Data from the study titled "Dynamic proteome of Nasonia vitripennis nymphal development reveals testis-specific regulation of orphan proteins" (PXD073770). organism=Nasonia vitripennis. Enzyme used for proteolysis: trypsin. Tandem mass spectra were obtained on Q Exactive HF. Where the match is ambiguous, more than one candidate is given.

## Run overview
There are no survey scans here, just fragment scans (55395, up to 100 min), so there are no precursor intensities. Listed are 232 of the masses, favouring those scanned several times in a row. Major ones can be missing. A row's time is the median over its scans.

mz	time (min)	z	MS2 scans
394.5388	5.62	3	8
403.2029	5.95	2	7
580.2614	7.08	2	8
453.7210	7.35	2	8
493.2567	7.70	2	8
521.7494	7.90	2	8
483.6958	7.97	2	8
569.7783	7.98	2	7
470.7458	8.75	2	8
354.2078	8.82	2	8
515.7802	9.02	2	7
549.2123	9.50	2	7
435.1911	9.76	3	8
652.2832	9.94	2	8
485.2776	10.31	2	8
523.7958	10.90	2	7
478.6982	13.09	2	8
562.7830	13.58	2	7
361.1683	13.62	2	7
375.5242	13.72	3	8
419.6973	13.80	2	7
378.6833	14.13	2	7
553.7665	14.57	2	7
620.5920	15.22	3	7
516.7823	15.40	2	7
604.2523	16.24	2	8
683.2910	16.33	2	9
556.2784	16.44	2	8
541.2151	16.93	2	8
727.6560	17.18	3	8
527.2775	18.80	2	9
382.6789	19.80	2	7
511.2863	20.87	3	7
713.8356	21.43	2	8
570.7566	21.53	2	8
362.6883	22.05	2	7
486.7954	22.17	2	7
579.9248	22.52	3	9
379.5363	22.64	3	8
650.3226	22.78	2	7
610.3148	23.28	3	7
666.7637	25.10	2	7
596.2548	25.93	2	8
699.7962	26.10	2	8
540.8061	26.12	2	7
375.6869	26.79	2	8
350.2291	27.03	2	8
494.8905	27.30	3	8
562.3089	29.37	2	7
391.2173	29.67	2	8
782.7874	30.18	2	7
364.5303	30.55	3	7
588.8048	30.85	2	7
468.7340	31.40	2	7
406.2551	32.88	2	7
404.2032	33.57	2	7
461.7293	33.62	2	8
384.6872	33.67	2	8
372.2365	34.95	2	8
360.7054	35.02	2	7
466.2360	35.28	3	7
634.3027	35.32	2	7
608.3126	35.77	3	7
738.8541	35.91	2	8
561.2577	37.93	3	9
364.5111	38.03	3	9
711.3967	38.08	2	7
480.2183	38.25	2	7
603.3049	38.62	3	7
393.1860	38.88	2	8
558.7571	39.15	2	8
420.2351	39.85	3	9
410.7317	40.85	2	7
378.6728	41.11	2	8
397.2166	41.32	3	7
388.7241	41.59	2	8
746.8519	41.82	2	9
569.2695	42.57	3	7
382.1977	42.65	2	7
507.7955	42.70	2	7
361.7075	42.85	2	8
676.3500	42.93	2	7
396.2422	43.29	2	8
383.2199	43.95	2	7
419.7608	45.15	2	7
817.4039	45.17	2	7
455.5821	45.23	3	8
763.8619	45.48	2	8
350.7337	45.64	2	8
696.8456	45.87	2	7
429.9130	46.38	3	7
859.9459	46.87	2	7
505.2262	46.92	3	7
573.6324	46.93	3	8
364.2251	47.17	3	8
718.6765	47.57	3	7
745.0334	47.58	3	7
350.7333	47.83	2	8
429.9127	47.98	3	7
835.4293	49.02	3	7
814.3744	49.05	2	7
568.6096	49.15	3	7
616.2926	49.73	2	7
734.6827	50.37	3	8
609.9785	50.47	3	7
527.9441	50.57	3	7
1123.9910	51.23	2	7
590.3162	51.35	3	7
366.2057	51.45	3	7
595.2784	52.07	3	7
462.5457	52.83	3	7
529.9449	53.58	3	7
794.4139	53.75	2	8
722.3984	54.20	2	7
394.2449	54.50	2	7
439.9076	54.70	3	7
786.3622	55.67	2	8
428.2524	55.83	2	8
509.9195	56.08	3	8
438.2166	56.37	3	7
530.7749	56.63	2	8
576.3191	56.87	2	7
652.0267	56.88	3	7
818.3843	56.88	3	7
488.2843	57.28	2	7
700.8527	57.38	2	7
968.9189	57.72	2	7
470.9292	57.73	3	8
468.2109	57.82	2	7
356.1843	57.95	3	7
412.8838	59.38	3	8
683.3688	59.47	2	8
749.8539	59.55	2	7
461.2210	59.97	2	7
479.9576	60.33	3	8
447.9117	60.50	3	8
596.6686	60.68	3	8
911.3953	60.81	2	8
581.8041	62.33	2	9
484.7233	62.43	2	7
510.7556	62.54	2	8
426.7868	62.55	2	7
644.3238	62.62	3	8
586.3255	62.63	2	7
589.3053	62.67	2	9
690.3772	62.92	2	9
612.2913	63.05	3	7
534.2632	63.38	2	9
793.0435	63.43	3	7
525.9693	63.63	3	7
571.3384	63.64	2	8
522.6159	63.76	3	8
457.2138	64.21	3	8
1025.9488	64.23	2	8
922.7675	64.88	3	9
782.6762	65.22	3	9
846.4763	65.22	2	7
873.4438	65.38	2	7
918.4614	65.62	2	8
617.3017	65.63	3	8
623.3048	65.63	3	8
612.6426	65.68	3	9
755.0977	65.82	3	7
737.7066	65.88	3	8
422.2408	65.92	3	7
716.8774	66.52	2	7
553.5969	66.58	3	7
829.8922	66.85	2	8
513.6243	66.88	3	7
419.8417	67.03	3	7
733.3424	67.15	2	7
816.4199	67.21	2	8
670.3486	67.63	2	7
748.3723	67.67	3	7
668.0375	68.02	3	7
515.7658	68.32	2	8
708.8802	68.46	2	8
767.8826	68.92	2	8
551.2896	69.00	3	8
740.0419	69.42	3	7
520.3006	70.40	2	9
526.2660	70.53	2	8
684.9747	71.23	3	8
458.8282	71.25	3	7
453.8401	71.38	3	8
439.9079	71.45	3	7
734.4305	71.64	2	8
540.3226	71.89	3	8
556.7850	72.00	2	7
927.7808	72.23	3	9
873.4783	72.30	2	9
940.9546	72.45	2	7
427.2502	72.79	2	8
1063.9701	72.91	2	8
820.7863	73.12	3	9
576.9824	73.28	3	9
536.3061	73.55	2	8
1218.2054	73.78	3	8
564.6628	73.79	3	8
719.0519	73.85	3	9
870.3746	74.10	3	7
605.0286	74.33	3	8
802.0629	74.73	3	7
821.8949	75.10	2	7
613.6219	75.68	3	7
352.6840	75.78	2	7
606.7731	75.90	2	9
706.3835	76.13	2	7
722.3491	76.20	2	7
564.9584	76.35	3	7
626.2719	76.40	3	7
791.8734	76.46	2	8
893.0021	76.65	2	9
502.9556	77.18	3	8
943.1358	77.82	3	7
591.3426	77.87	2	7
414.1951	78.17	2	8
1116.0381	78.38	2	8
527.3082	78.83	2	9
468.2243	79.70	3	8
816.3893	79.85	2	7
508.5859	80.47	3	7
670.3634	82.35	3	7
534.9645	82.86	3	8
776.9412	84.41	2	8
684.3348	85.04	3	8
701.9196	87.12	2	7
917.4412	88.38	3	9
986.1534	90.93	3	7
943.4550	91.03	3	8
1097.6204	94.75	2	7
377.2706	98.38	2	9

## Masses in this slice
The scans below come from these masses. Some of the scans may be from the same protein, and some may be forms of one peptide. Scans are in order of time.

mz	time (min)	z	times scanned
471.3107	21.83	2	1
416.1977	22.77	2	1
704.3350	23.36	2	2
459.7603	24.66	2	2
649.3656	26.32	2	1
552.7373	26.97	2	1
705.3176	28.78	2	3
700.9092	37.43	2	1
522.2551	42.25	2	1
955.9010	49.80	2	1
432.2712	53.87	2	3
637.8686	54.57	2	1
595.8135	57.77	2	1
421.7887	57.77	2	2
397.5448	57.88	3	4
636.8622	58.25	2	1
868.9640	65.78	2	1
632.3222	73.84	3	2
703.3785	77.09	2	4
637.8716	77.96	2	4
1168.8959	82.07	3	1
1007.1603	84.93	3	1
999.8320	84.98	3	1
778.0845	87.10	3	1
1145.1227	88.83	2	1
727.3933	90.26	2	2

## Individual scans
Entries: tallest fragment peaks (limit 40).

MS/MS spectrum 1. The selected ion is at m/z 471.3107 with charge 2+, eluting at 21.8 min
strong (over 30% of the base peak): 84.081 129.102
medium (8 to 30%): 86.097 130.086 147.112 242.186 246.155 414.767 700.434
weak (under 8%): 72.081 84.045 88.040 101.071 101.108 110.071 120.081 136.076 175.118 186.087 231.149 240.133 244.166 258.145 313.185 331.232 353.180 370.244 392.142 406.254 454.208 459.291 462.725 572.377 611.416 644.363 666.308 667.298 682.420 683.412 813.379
Peak annotations:
mz,ion
84.045,Q-NH3 immonium
84.081,K-NH3 immonium
86.097,L/I immonium
101.071,Q immonium
101.108,K immonium
129.102,y1-H2O
130.086,y1-NH3
147.112,y1
242.186,b2
313.185,int LQA
331.232,y3
370.244,b3
406.254,y7-NH3++
414.767,y7++
459.291,y4
572.377,y5
682.420,b6
683.412,y6-NH3
700.434,y6
Best candidate: IKQLQALK
Assignment confidence: 0.99
Protein: Aldehyde dehydrogenase domain-containing protein (100113596, A0A7M7QCP6)

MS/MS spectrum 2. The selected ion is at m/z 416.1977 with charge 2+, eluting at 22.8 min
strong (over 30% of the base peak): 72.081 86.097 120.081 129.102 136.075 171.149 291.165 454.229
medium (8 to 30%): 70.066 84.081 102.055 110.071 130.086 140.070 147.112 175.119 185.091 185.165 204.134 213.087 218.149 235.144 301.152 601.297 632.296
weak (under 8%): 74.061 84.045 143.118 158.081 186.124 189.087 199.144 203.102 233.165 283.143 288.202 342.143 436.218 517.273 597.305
Peak annotations:
mz,ion
74.061,T immonium
84.045,E-H2O immonium
84.081,K-NH3 immonium
102.055,a1
120.081,F immonium
129.102,y1-H2O
130.086,y1-NH3
136.075,Y immonium
147.112,y1
186.124,y2-H2O
203.102,a2
204.134,y2
213.087,b2-H2O
291.165,y3
301.152,y5++
436.218,y4-H2O
454.229,y4
601.297,y5
Best candidate: ETFYSGK
Assignment confidence: 0.99
Protein: Aldehyde dehydrogenase domain-containing protein (100113596, A0A7M7QCP6)

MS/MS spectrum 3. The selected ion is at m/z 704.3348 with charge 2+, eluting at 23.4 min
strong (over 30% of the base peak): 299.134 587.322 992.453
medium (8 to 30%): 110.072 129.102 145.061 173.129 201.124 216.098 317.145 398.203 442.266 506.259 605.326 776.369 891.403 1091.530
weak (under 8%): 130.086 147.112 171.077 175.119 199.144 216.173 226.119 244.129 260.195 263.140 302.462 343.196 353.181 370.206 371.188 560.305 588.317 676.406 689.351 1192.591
Peak annotations:
mz,ion
129.102,y1-H2O
130.086,y1-NH3
145.061,b2
147.112,y1
173.129,int TV-CO
201.124,int TV
216.098,b3
260.195,y2
299.134,b4-H2O
317.145,b4
398.203,b5-H2O
560.305,y5
689.351,y6
776.369,y7
891.403,y8
992.453,y9
1091.530,y10
1192.591,y11
Best candidate: SGATVTDSEGNEIK
Assignment confidence: 0.99
Protein: Uncharacterized protein (107980454, A0A7M7QVB9)

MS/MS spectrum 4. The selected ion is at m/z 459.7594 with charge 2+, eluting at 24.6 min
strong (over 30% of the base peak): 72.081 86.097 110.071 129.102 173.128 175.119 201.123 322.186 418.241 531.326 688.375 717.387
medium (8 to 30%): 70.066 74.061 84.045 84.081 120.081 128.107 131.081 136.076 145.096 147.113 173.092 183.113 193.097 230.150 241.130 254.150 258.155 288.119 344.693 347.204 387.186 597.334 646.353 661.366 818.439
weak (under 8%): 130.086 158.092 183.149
Peak annotations:
mz,ion
72.081,V immonium
74.061,T immonium
86.097,L/I immonium
145.096,int TA-CO
158.092,y1-NH3
173.092,int TA
173.128,a2
175.119,y1
183.113,b2-H2O
201.123,b2
254.150,b3-H2O
258.155,y2-H2O
288.119,int TAD
347.204,y3
387.186,b4
418.241,y4
531.326,y5
646.353,y6
717.387,y7
818.439,y8
Best candidate: VTADIAATR picked at isotope +1
Assignment confidence: 0.90
Protein: glutamate synthase (NADH) (A0A7M7QRP9)

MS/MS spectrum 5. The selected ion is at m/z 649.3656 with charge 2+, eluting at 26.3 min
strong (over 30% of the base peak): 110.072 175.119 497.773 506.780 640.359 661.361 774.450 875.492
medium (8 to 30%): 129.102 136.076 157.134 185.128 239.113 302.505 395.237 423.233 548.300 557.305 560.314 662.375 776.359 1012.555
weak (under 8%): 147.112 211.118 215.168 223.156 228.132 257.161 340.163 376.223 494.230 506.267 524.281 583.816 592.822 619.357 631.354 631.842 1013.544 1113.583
Peak annotations:
mz,ion
110.072,H immonium
157.134,a2
175.119,y1
185.128,b2
211.118,int TH-CO
239.113,int TH
340.163,int THT
395.237,a4
423.233,b4
497.773,y9-H2O++
506.267,b5-H2O
506.780,y9++
524.281,b5
548.300,y10-H2O++
557.305,y10++
560.314,y5
583.816,y11-H2O++
592.822,y11++
619.357,b6-H2O
640.359,p-H2O++
661.361,y6
774.450,y7
875.492,y8
1012.555,y9
Best candidate: LATHTLTSVAQR
Assignment confidence: 0.99
Protein: Uncharacterized protein (107980454, A0A7M7QVB9)

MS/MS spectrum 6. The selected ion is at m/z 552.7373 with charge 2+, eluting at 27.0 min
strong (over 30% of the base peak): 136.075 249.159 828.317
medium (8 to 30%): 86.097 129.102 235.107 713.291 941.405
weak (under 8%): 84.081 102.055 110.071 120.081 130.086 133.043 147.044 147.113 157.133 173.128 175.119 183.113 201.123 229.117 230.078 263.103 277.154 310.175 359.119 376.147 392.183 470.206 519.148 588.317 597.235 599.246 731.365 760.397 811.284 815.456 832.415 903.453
Peak annotations:
mz,ion
84.081,K-NH3 immonium
86.097,L/I immonium
102.055,E immonium
129.102,y1-H2O
130.086,y1-NH3
133.043,C(cam) immonium
136.075,Y immonium
147.113,y1
201.123,int LD-CO
229.117,int LD
230.078,int DN
249.159,a2
277.154,b2
310.175,y2
359.119,int DNE
392.183,b3
470.206,y3
519.148,int DNEC(+57.02)
599.246,y4
713.291,y5
811.284,y6-NH3
828.317,y6
941.405,y7
Best candidate: YLDNEC(+57.02)YK
Assignment confidence: 0.99
Protein: Aldehyde dehydrogenase domain-containing protein (100113596, A0A7M7QCP6)

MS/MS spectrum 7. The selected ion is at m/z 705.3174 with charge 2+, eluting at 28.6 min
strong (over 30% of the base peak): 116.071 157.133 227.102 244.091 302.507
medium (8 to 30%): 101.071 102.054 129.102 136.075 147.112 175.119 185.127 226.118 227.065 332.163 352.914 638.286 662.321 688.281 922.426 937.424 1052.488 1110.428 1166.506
Peak annotations:
mz,ion
101.071,Q immonium
102.054,E immonium
116.071,y1
136.075,Y immonium
157.133,a2
185.127,b2
226.118,y2-H2O
227.102,y2-NH3
244.091,int DQ
332.163,b3
662.321,b6
922.426,b8
1166.506,b10
Best candidate: ALM(+15.99)KDSPYEDQP
Assignment confidence: 0.99
Protein: Aldehyde dehydrogenase domain-containing protein (100113596, A0A7M7QCP6)

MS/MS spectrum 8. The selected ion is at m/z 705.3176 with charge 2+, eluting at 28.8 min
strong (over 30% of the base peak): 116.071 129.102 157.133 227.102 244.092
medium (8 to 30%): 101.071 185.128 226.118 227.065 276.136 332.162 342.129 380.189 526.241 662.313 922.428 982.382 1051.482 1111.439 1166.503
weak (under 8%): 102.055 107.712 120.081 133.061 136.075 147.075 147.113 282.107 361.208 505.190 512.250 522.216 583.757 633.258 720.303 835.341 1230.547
Same precursor as scan 7 and at about the same time. Recurring here: scan 7's b2, b3, b6, b8, b10 and y1.
Peak annotations:
mz,ion
101.071,Q immonium
102.055,E immonium
116.071,y1
136.075,Y immonium
157.133,a2
185.128,b2
226.118,y2-H2O
227.102,y2-NH3
244.092,int DQ
276.136,int M(+15.99)K
332.162,b3
342.129,y3-NH3
380.189,b7++
505.190,int PYED
526.241,b9++
583.757,b10++
633.258,y5-H2O
662.313,b6
835.341,y7
922.428,b8
1051.482,b9
1166.503,b10
Best candidate: ALM(+15.99)KDSPYEDQP
Assignment confidence: 0.99
Protein: Aldehyde dehydrogenase domain-containing protein (100113596, A0A7M7QCP6)

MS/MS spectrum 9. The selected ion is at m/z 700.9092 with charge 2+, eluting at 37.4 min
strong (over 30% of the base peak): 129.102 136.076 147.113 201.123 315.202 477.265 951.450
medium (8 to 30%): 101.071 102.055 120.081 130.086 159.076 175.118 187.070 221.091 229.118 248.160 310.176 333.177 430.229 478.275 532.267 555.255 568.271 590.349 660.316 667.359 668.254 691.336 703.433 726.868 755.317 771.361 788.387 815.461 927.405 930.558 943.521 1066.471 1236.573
Peak annotations:
mz,ion
101.071,Q immonium
129.102,y1-H2O
130.086,y1-NH3
147.113,y1
248.160,y2
315.202,a3
477.265,y4
568.271,b5-NH3
590.349,y5
703.433,y6
930.558,y8
Best candidate: KDVQNLIITQTK
Assignment confidence: 0.99
Protein: Aldehyde dehydrogenase domain-containing protein (100113596, A0A7M7QCP6)
Probable co-eluting peptide: YGLDYQQAQGEK (2+), giving b2 221.091, y3 333.177, y5 532.267, y7 788.387, y8 951.450, y9 1066.471

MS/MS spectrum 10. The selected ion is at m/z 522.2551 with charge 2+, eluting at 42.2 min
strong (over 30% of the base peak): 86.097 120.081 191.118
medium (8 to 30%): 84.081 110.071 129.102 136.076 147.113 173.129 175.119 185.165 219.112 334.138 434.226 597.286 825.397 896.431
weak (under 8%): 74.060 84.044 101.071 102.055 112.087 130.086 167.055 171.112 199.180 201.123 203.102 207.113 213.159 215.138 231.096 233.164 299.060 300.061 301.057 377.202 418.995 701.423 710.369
Peak annotations:
mz,ion
74.060,T immonium
84.044,E-H2O immonium
84.081,K-NH3 immonium
86.097,L/I immonium
102.055,E immonium
120.081,F immonium
129.102,y1-H2O
130.086,y1-NH3
136.076,Y immonium
147.113,y1
191.118,a2
203.102,int TE-CO
219.112,b2
231.096,int TE
334.138,b3
377.202,y3
434.226,y4
597.286,y5
710.369,y6
825.397,y7
896.431,y8
Best candidate: FADLYGTEK
Assignment confidence: 0.99
Protein: Uncharacterized protein (107980454, A0A7M7QVB9)

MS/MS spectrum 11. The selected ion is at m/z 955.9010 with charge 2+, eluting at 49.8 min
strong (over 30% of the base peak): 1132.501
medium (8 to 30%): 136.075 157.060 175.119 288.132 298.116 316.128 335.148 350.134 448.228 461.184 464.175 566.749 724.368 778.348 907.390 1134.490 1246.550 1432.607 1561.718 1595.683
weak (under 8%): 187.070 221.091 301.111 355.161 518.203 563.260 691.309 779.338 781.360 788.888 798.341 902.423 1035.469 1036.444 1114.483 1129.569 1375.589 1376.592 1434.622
Peak annotations:
mz,ion
136.075,Y immonium
175.119,y1
187.070,int GE
221.091,int YG
288.132,a2
298.116,b2-H2O
301.111,int GEN
316.128,b2
335.148,y2
350.134,int YGE
355.161,int PQE
448.228,y3
461.184,b3-H2O
464.175,int YGEN
518.203,b4-H2O
563.260,y4
566.749,y9++
691.309,y5
778.348,y6
798.341,y13++
907.390,y7
1114.483,y9-H2O
1132.501,y9
1246.550,y10
1375.589,y11
1376.592,y11 iso1
1432.607,y12
1595.683,y13
Best candidate: EWYGENPQESQDLC(+57.02)R
Assignment confidence: 0.99
Protein: Aldehyde dehydrogenase domain-containing protein (100113596, A0A7M7QCP6)

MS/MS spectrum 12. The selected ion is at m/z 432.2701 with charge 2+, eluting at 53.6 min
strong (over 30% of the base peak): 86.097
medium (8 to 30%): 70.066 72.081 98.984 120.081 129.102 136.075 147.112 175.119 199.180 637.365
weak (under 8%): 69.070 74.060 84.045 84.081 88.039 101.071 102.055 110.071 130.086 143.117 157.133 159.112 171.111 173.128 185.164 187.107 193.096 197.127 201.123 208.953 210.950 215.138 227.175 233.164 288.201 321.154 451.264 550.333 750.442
Peak annotations:
mz,ion
72.081,V immonium
86.097,L/I immonium
136.075,Y immonium
159.112,int SV-CO
173.128,int LS-CO
175.119,y1
187.107,int SV
199.180,a2
201.123,int LS
227.175,b2
321.154,y2-NH3
451.264,y3
550.333,y4
637.365,y5
750.442,y6
Best candidate: ILSVLYR
Assignment confidence: 0.99
Protein: Uncharacterized protein (107980454, A0A7M7QVB9)

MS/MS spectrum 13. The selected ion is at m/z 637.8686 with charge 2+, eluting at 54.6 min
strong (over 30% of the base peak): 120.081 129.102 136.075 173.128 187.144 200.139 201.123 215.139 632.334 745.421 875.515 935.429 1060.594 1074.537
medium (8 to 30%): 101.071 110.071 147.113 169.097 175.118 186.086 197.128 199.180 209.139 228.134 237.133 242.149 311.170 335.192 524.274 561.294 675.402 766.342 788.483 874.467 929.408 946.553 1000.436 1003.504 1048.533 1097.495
Peak annotations:
mz,ion
129.102,y1-H2O
147.113,y1
187.144,a2
197.128,b2-H2O
215.139,b2
311.170,b3-H2O
335.192,y3
675.402,y6
788.483,y7
875.515,y8
946.553,y9
1060.594,y10
Best candidate: LTNASLNLISTK
Assignment confidence: 0.99
Protein: Uncharacterized protein (107980454, A0A7M7QVB9)

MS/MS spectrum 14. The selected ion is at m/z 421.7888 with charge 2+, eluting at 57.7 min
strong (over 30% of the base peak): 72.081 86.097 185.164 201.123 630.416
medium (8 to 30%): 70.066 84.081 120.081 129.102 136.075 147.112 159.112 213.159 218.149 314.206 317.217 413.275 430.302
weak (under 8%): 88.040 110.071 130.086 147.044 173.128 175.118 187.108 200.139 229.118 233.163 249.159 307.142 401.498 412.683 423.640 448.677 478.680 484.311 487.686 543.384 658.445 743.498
Peak annotations:
mz,ion
72.081,V immonium
84.081,K-NH3 immonium
86.097,L/I immonium
129.102,y1-H2O
130.086,y1-NH3
147.112,y1
185.164,a2
200.139,y2-H2O
201.123,y2-NH3
213.159,b2
218.149,y2
314.206,int LSL
317.217,y3
413.275,b4
430.302,y4
543.384,y5
630.416,y6
743.498,y7
Best candidate: VLSLLVAK
Assignment confidence: 0.99
Protein: Aldehyde dehydrogenase domain-containing protein (100113596, A0A7M7QCP6)

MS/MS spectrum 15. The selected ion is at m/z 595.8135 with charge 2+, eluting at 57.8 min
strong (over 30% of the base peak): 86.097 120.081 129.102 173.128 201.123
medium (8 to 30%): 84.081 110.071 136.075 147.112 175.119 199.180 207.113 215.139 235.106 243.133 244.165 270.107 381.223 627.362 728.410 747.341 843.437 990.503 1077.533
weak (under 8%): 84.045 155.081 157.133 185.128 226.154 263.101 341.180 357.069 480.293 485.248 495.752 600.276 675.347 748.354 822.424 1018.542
Peak annotations:
mz,ion
84.081,K-NH3 immonium
86.097,L/I immonium
110.071,H immonium
120.081,F immonium
129.102,y1-H2O
147.112,y1
173.128,a2
201.123,b2
207.113,int SF-CO
226.154,y2-H2O
235.106,int SF
244.165,y2
263.101,int FD
381.223,y3
480.293,y4
485.248,int TFVH
495.752,y8++
627.362,y5
728.410,y6
843.437,y7
990.503,y8
1077.533,y9
Best candidate: LSFDTFVHPK
Assignment confidence: 0.99
Protein: Aldehyde dehydrogenase domain-containing protein (100113596, A0A7M7QCP6)

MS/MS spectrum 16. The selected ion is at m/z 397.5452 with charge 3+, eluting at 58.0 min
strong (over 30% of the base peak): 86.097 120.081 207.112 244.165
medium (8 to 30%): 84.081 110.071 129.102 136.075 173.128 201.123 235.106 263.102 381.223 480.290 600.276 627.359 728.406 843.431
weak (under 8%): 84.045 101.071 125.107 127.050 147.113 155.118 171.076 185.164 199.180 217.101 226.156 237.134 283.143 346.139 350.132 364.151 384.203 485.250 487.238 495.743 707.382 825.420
Same neutral mass as scan 15, at another charge and at about the same time. The peaks in common include that scan's b2, y1, y2, y3, y4, y5, y6 and y7.
Peak annotations:
mz,ion
84.081,K-NH3 immonium
86.097,L/I immonium
110.071,H immonium
120.081,F immonium
129.102,y1-H2O
147.113,y1
173.128,a2
201.123,b2
207.112,int SF-CO
226.156,y2-H2O
235.106,int SF
237.134,int VH
244.165,y2
263.102,int FD
346.139,int FDT-H2O
350.132,int SFD
364.151,int FDT
381.223,y3
384.203,int FVH
480.290,y4
485.250,int TFVH
487.238,y8-NH3++
627.359,y5
728.406,y6
825.420,y7-H2O
843.431,y7
Best candidate: LSFDTFVHPK
Assignment confidence: 0.99
Protein: Aldehyde dehydrogenase domain-containing protein (100113596, A0A7M7QCP6)

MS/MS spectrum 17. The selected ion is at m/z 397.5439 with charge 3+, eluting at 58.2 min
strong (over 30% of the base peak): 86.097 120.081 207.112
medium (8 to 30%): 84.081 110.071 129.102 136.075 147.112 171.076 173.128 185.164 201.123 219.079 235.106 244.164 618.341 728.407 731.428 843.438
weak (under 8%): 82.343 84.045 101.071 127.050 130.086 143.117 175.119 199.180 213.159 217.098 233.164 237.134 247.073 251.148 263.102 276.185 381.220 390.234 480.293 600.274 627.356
The same neutral mass as scan 15, at another charge and at about the same time. Recurring here: scan 15's b2, y1, y2, y3, y4, y5, y6 and y7.
Peak annotations:
mz,ion
84.081,K-NH3 immonium
86.097,L/I immonium
110.071,H immonium
120.081,F immonium
129.102,y1-H2O
130.086,y1-NH3
147.112,y1
173.128,a2
201.123,b2
207.112,int SF-CO
217.098,int SF-H2O
235.106,int SF
237.134,int VH
244.164,y2
263.102,int FD
381.220,y3
480.293,y4
627.356,y5
728.407,y6
843.438,y7
Best candidate: LSFDTFVHPK
Assignment confidence: 0.99
Protein: Aldehyde dehydrogenase domain-containing protein (100113596, A0A7M7QCP6)

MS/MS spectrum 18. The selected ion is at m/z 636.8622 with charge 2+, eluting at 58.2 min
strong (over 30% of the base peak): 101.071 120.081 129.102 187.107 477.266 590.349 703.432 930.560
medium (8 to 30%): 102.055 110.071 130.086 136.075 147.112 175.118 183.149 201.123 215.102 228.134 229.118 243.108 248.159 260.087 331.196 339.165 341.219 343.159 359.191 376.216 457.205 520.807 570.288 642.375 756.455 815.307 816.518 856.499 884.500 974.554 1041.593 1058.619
Against scan 9, the neutral mass is about 128.09 Da lighter. Shared peaks include scan 9's y1, y2, y4, y5, y6 and y8.
Peak annotations:
mz,ion
101.071,Q immonium
129.102,y1-H2O
130.086,y1-NH3
147.112,y1
187.107,a2
215.102,b2
228.134,int VQ
243.108,int QN
248.159,y2
341.219,int NLI
343.159,b3
359.191,y3-NH3
376.216,y3
457.205,b4
477.266,y4
520.807,y9-H2O++
570.288,b5
590.349,y5
703.432,y6
816.518,y7
930.560,y8
1041.593,y9-NH3
1058.619,y9
Best candidate: DVQNLIITQTK
Assignment confidence: 0.99
Protein: Aldehyde dehydrogenase domain-containing protein (100113596, A0A7M7QCP6)

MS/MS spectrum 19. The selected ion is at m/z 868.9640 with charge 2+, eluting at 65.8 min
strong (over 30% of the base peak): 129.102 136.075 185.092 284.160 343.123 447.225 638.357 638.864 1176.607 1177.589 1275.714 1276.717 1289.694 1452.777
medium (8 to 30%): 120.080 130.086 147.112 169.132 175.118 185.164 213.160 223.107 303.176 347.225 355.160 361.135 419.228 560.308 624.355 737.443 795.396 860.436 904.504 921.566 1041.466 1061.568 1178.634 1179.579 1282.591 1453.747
Peak annotations:
mz,ion
129.102,y1-H2O
130.086,y1-NH3
136.075,Y immonium
147.112,y1
185.092,b2
284.160,b3
347.225,y3
419.228,a4
447.225,b4
560.308,b5
1061.568,y10
1176.607,y11
1289.694,y12
1452.777,y13
Best candidate: SPVYIDNTADLTVTVK picked at isotope +1
Assignment confidence: 0.90
Protein: Aldehyde dehydrogenase domain-containing protein (100113596, A0A7M7QCP6)

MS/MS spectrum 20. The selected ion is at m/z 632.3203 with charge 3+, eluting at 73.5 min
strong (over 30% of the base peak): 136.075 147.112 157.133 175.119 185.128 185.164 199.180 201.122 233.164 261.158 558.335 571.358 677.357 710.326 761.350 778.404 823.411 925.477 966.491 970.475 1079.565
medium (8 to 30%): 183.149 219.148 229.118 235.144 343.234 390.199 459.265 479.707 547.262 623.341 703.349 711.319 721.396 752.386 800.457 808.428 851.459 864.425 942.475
Peak annotations:
mz,ion
136.075,Y immonium
175.119,y1
547.262,b4
677.357,y7
710.326,b5
778.404,y8
823.411,b6
925.477,y9
970.475,b7
Best candidate: QRFDYIFFTGSTTVGR
Assignment confidence: 0.90
Protein: Aldehyde dehydrogenase domain-containing protein (100113596, A0A7M7QCP6)

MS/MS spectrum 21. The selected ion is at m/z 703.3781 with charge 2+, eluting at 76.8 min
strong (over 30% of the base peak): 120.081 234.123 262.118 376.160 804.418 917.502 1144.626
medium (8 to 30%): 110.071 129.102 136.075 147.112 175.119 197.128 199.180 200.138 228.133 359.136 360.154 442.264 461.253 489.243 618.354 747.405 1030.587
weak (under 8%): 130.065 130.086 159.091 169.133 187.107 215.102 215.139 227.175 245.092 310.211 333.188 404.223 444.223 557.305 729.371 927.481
Peak annotations:
mz,ion
120.081,F immonium
175.119,y1
197.128,int TL-H2O
199.180,int II-CO
200.138,int NI-CO
215.139,int TL
227.175,int II
228.133,int NI
234.123,a2
245.092,b2-NH3
262.118,b2
333.188,y3
359.136,b3-NH3
376.160,b3
404.223,y4
489.243,b4
618.354,y6
804.418,y8
917.502,y9
1030.587,y10
1144.626,y11
Best candidate: NFNIIGETLASAR
Assignment confidence: 0.99
Protein: Aldehyde dehydrogenase domain-containing protein (100113596, A0A7M7QCP6)

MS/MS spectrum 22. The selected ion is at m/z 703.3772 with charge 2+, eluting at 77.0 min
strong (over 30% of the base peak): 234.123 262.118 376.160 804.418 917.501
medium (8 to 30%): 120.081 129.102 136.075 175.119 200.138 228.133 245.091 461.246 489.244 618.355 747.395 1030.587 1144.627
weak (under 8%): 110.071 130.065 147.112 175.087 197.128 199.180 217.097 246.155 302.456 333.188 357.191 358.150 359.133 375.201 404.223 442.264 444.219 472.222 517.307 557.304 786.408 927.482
Same precursor as scan 21 and at about the same time. The peaks in common include that scan's y1, y3, y4, y6, y8, y9, y10 and y11.
Peak annotations:
mz,ion
120.081,F immonium
175.119,y1
200.138,int NI-CO
228.133,int NI
234.123,a2
245.091,b2-NH3
246.155,y2
262.118,b2
333.188,y3
358.150,b3-H2O
359.133,b3-NH3
375.201,int FNI
376.160,b3
404.223,y4
461.246,a4
472.222,b4-NH3
489.244,b4
517.307,y5
618.355,y6
747.395,y7
786.408,y8-H2O
804.418,y8
917.501,y9
1030.587,y10
1144.627,y11
Best candidate: NFNIIGETLASAR
Assignment confidence: 0.99
Protein: Aldehyde dehydrogenase domain-containing protein (100113596, A0A7M7QCP6)

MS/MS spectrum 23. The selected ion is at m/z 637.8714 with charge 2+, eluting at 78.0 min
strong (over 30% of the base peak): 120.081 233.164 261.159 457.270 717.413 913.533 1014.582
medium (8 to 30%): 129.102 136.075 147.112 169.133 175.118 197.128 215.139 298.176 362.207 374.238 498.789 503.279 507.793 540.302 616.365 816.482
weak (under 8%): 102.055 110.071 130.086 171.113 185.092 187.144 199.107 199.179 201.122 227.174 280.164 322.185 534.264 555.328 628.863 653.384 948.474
Peak annotations:
mz,ion
102.055,E immonium
120.081,F immonium
129.102,y1-H2O
130.086,y1-NH3
147.112,y1
169.133,int PV-CO
171.113,int LG
187.144,int LT-CO
197.128,int PV
199.107,int TP
201.122,int VT
215.139,int LT
233.164,a2
261.159,b2
280.164,int TPV-H2O
298.176,int TPV
362.207,b3
374.238,y4
457.270,y9++
498.789,y10-H2O++
503.279,y5
507.793,y10++
540.302,int PVTLE
555.328,y11-H2O++
616.365,y6
628.863,p-H2O++
653.384,int PVTLEL
717.413,y7
816.482,y8
913.533,y9
1014.582,b9
Best candidate: FLTPVTLELGGK
Assignment confidence: 0.99
Protein: Aldehyde dehydrogenase domain-containing protein (100113596, A0A7M7QCP6)

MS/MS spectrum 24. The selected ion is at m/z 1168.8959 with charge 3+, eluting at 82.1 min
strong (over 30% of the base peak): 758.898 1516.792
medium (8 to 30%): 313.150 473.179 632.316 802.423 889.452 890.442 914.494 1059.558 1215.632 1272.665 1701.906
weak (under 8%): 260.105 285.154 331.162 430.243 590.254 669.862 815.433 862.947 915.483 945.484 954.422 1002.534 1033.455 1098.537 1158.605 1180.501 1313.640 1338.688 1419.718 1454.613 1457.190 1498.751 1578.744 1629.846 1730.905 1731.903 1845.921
Peak annotations:
mz,ion
260.105,int VC(+57.02)
313.150,b4-H2O
331.162,b4
473.179,b5-H2O
590.254,b6
632.316,y6
758.898,y16++
802.423,y8
815.433,y17++
889.452,y9
1002.534,y10
1033.455,b10
1059.558,y11
1158.605,y12
1180.501,b11
1215.632,y13
1272.665,y14
1419.718,y15
1454.613,b13-NH3
1457.190,y28++
1498.751,y16-H2O
1516.792,y16
1629.846,y17
1730.905,y18
1731.903,y18 iso1
1845.921,y19
Best candidate: SGSVC(+57.02)VNDTIM(+15.99)QYSVDTLPFGGVGLSGIGAYHGK picked at isotope +2
Assignment confidence: 0.99
Protein: Aldehyde dehydrogenase domain-containing protein (100113596, A0A7M7QCP6)

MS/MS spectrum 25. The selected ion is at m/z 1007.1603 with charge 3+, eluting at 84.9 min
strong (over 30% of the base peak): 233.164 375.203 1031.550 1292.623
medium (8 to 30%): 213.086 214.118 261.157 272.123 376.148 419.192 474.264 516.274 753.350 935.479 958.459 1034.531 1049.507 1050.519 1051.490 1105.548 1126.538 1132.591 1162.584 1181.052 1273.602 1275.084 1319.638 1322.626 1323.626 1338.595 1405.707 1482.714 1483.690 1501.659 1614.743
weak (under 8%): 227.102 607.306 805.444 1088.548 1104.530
Peak annotations:
mz,ion
214.118,int NV
227.102,int PE
233.164,a2
261.157,b2
375.203,b3
474.264,b4
516.274,y9++
805.444,y7
958.459,y16++
1031.550,y9
1050.519,y18++
1104.530,b10
1132.591,y10
1181.052,y20++
1273.602,y22++
1292.623,y11
1338.595,b12
1405.707,y12
1501.659,b13
1614.743,b14
Best candidate: FINVGQTC(+57.02)IAPDYILC(+57.02)TPEVQNAFVK, carrying a sodium ion in place of a proton (+21.982 Da) at an undetermined site
Assignment confidence: 0.90
Protein: Aldehyde dehydrogenase domain-containing protein (100113596, A0A7M7QCP6)

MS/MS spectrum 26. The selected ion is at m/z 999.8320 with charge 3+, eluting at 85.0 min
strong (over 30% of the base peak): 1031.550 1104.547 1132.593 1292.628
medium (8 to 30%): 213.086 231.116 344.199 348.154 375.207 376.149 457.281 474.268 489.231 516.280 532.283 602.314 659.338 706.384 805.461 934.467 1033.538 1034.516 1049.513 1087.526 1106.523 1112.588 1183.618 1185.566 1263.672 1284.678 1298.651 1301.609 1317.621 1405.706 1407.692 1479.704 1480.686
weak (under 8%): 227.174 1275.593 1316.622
Compared with scan 25, the neutral mass is about 21.98 Da lighter. The peaks in common include scan 25's b4, b10, y7, y9, y9++, y10, y11 and y12. Moved by the same mass: scan 25's b12 to 1316.622, b13 to 1479.704.
Peak annotations:
mz,ion
213.086,int PD
227.174,int IL
375.207,b3
376.149,int PDY
474.268,b4
489.231,int PDYI
516.280,y9++
602.314,int PDYIL
659.338,b6
706.384,y6
805.461,y7
1031.550,y9
1087.526,b10-NH3
1104.547,b10
1132.593,y10
1275.593,y11-NH3
1292.628,y11
1316.622,b12
1317.621,b12 iso1
1405.706,y12
1479.704,b13
Best candidate: FINVGQTC(+57.02)IAPDYILC(+57.02)TPEVQNAFVK
Assignment confidence: 0.90
Protein: Aldehyde dehydrogenase domain-containing protein (100113596, A0A7M7QCP6)

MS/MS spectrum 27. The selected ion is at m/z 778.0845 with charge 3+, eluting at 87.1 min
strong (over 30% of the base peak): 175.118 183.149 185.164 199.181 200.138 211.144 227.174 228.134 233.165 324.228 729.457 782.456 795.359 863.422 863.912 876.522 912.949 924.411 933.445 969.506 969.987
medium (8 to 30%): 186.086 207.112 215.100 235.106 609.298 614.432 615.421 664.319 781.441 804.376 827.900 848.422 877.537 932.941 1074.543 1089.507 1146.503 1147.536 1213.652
Peak annotations:
mz,ion
175.118,y1
200.138,y3-NH3++
324.228,int LPL
614.432,y5
729.457,y6
827.900,y13++
863.422,y14++
876.522,y7
912.949,y15++
969.506,y16++
1074.543,y18++
Best candidate: ALPLLVAC(+57.02)SEEC(+57.02)IFDVVLKR
Assignment confidence: 0.90
Protein: Uncharacterized protein (107980454, A0A7M7QVB9)

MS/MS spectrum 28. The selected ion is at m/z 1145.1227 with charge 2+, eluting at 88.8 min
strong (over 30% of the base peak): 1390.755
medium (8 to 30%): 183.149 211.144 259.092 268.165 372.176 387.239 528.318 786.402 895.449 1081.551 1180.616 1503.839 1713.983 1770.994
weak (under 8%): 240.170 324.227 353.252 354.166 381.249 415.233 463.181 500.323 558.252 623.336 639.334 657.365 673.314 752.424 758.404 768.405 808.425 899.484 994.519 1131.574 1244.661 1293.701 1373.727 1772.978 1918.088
Peak annotations:
mz,ion
183.149,int PI-CO
211.144,int PI
259.092,b2
268.165,int GPI
324.227,int PIL
354.166,b3-H2O
372.176,b3
381.249,int GPIL
415.233,int IFGP
558.252,b5-H2O
623.336,y5
673.314,b6
752.424,y14++
758.404,a7
786.402,b7
808.425,y7
895.449,y8
899.484,b8
994.519,y9
1081.551,y10
1180.616,y11
1293.701,y12
1373.727,y13-NH3
1390.755,y13
1503.839,y14
1713.983,y16
1770.994,y17
Best candidate: EEIFGPILPIVSVSNAYEAIK
Assignment confidence: 0.99
Protein: Aldehyde dehydrogenase domain-containing protein (100113596, A0A7M7QCP6)

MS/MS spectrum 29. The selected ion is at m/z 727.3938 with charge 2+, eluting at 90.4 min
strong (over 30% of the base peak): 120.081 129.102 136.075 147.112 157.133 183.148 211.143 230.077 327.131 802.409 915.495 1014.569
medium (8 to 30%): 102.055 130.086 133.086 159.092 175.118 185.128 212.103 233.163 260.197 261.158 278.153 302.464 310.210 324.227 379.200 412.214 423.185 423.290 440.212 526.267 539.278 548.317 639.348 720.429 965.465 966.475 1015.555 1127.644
Peak annotations:
mz,ion
120.081,F immonium
129.102,y1-H2O
130.086,y1-NH3
136.075,Y immonium
147.112,y1
183.148,int PL-CO
211.143,int PL
212.103,int NP
230.077,b2
233.163,int LF-CO
261.158,int LF
278.153,y2
310.210,int PLV
327.131,b3
379.200,y3
412.214,a4
423.185,b4-NH3
440.212,b4
526.267,y4
539.278,b5
639.348,y5
802.409,y6
915.495,y7
1014.569,y8
1127.644,y9
Best candidate: DNPLVLYLFTMK
Assignment confidence: 0.99
Protein: Aldehyde dehydrogenase domain-containing protein (100113596, A0A7M7QCP6)

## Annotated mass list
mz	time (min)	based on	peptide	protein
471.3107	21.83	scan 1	IKQLQALK	Aldehyde dehydrogenase domain-containing protein (A0A7M7QCP6)
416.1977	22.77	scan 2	ETFYSGK	Aldehyde dehydrogenase domain-containing protein (A0A7M7QCP6)
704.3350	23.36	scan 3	SGATVTDSEGNEIK	Uncharacterized protein (A0A7M7QVB9)
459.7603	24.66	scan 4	VTADIAATR picked at isotope +1	glutamate synthase (NADH) (A0A7M7QRP9)
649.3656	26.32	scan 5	LATHTLTSVAQR	Uncharacterized protein (A0A7M7QVB9)
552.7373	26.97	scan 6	YLDNEC(+57.02)YK	Aldehyde dehydrogenase domain-containing protein (A0A7M7QCP6)
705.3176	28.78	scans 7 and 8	ALM(+15.99)KDSPYEDQP	Aldehyde dehydrogenase domain-containing protein (A0A7M7QCP6)
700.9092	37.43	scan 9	KDVQNLIITQTK	Aldehyde dehydrogenase domain-containing protein (A0A7M7QCP6)
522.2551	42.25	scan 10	FADLYGTEK	Uncharacterized protein (A0A7M7QVB9)
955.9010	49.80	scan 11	EWYGENPQESQDLC(+57.02)R	Aldehyde dehydrogenase domain-containing protein (A0A7M7QCP6)
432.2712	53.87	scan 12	ILSVLYR	Uncharacterized protein (A0A7M7QVB9)
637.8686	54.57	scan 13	LTNASLNLISTK	Uncharacterized protein (A0A7M7QVB9)
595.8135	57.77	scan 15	LSFDTFVHPK	Aldehyde dehydrogenase domain-containing protein (A0A7M7QCP6)
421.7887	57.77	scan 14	VLSLLVAK	Aldehyde dehydrogenase domain-containing protein (A0A7M7QCP6)
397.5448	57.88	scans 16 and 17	LSFDTFVHPK	Aldehyde dehydrogenase domain-containing protein (A0A7M7QCP6)
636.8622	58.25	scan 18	DVQNLIITQTK	Aldehyde dehydrogenase domain-containing protein (A0A7M7QCP6)
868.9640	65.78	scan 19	SPVYIDNTADLTVTVK picked at isotope +1	Aldehyde dehydrogenase domain-containing protein (A0A7M7QCP6)
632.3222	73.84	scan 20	QRFDYIFFTGSTTVGR	Aldehyde dehydrogenase domain-containing protein (A0A7M7QCP6)
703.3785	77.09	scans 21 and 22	NFNIIGETLASAR	Aldehyde dehydrogenase domain-containing protein (A0A7M7QCP6)
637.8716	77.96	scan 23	FLTPVTLELGGK	Aldehyde dehydrogenase domain-containing protein (A0A7M7QCP6)
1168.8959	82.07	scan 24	SGSVC(+57.02)VNDTIM(+15.99)QYSVDTLPFGGVGLSGIGAYHGK picked at isotope +2	Aldehyde dehydrogenase domain-containing protein (A0A7M7QCP6)
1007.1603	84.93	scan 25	FINVGQTC(+57.02)IAPDYILC(+57.02)TPEVQNAFVK plus a sodium ion in place of a proton (+21.982 Da), site not determined	Aldehyde dehydrogenase domain-containing protein (A0A7M7QCP6)
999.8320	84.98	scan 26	FINVGQTC(+57.02)IAPDYILC(+57.02)TPEVQNAFVK	Aldehyde dehydrogenase domain-containing protein (A0A7M7QCP6)
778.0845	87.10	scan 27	ALPLLVAC(+57.02)SEEC(+57.02)IFDVVLKR	Uncharacterized protein (A0A7M7QVB9)
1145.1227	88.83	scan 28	EEIFGPILPIVSVSNAYEAIK	Aldehyde dehydrogenase domain-containing protein (A0A7M7QCP6)
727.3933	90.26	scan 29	DNPLVLYLFTMK	Aldehyde dehydrogenase domain-containing protein (A0A7M7QCP6)

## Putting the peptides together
- Scans 1, 2, 6, 7, 8, 9, 11, 14, 15, 16, 17, 18, 19, 20, 21, 22, 23, 24, 25, 26, 28 and 29: 17 peptides of Aldehyde dehydrogenase domain-containing protein (100113596, A0A7M7QCP6). These scans cover residues 168-174, 182-189, 312-319, 334-349, 358-385, 392-417, 425-439, 488-508, 514-581, 587-599, 610-617 and 645-656 of its 656 residues.
- Scans 3, 5, 10, 12, 13 and 27: 6 peptides of Uncharacterized protein (107980454, A0A7M7QVB9). These scans cover residues 145-173, 181-187, 610-623, 826-837 and 1077-1088 of its 1223 residues.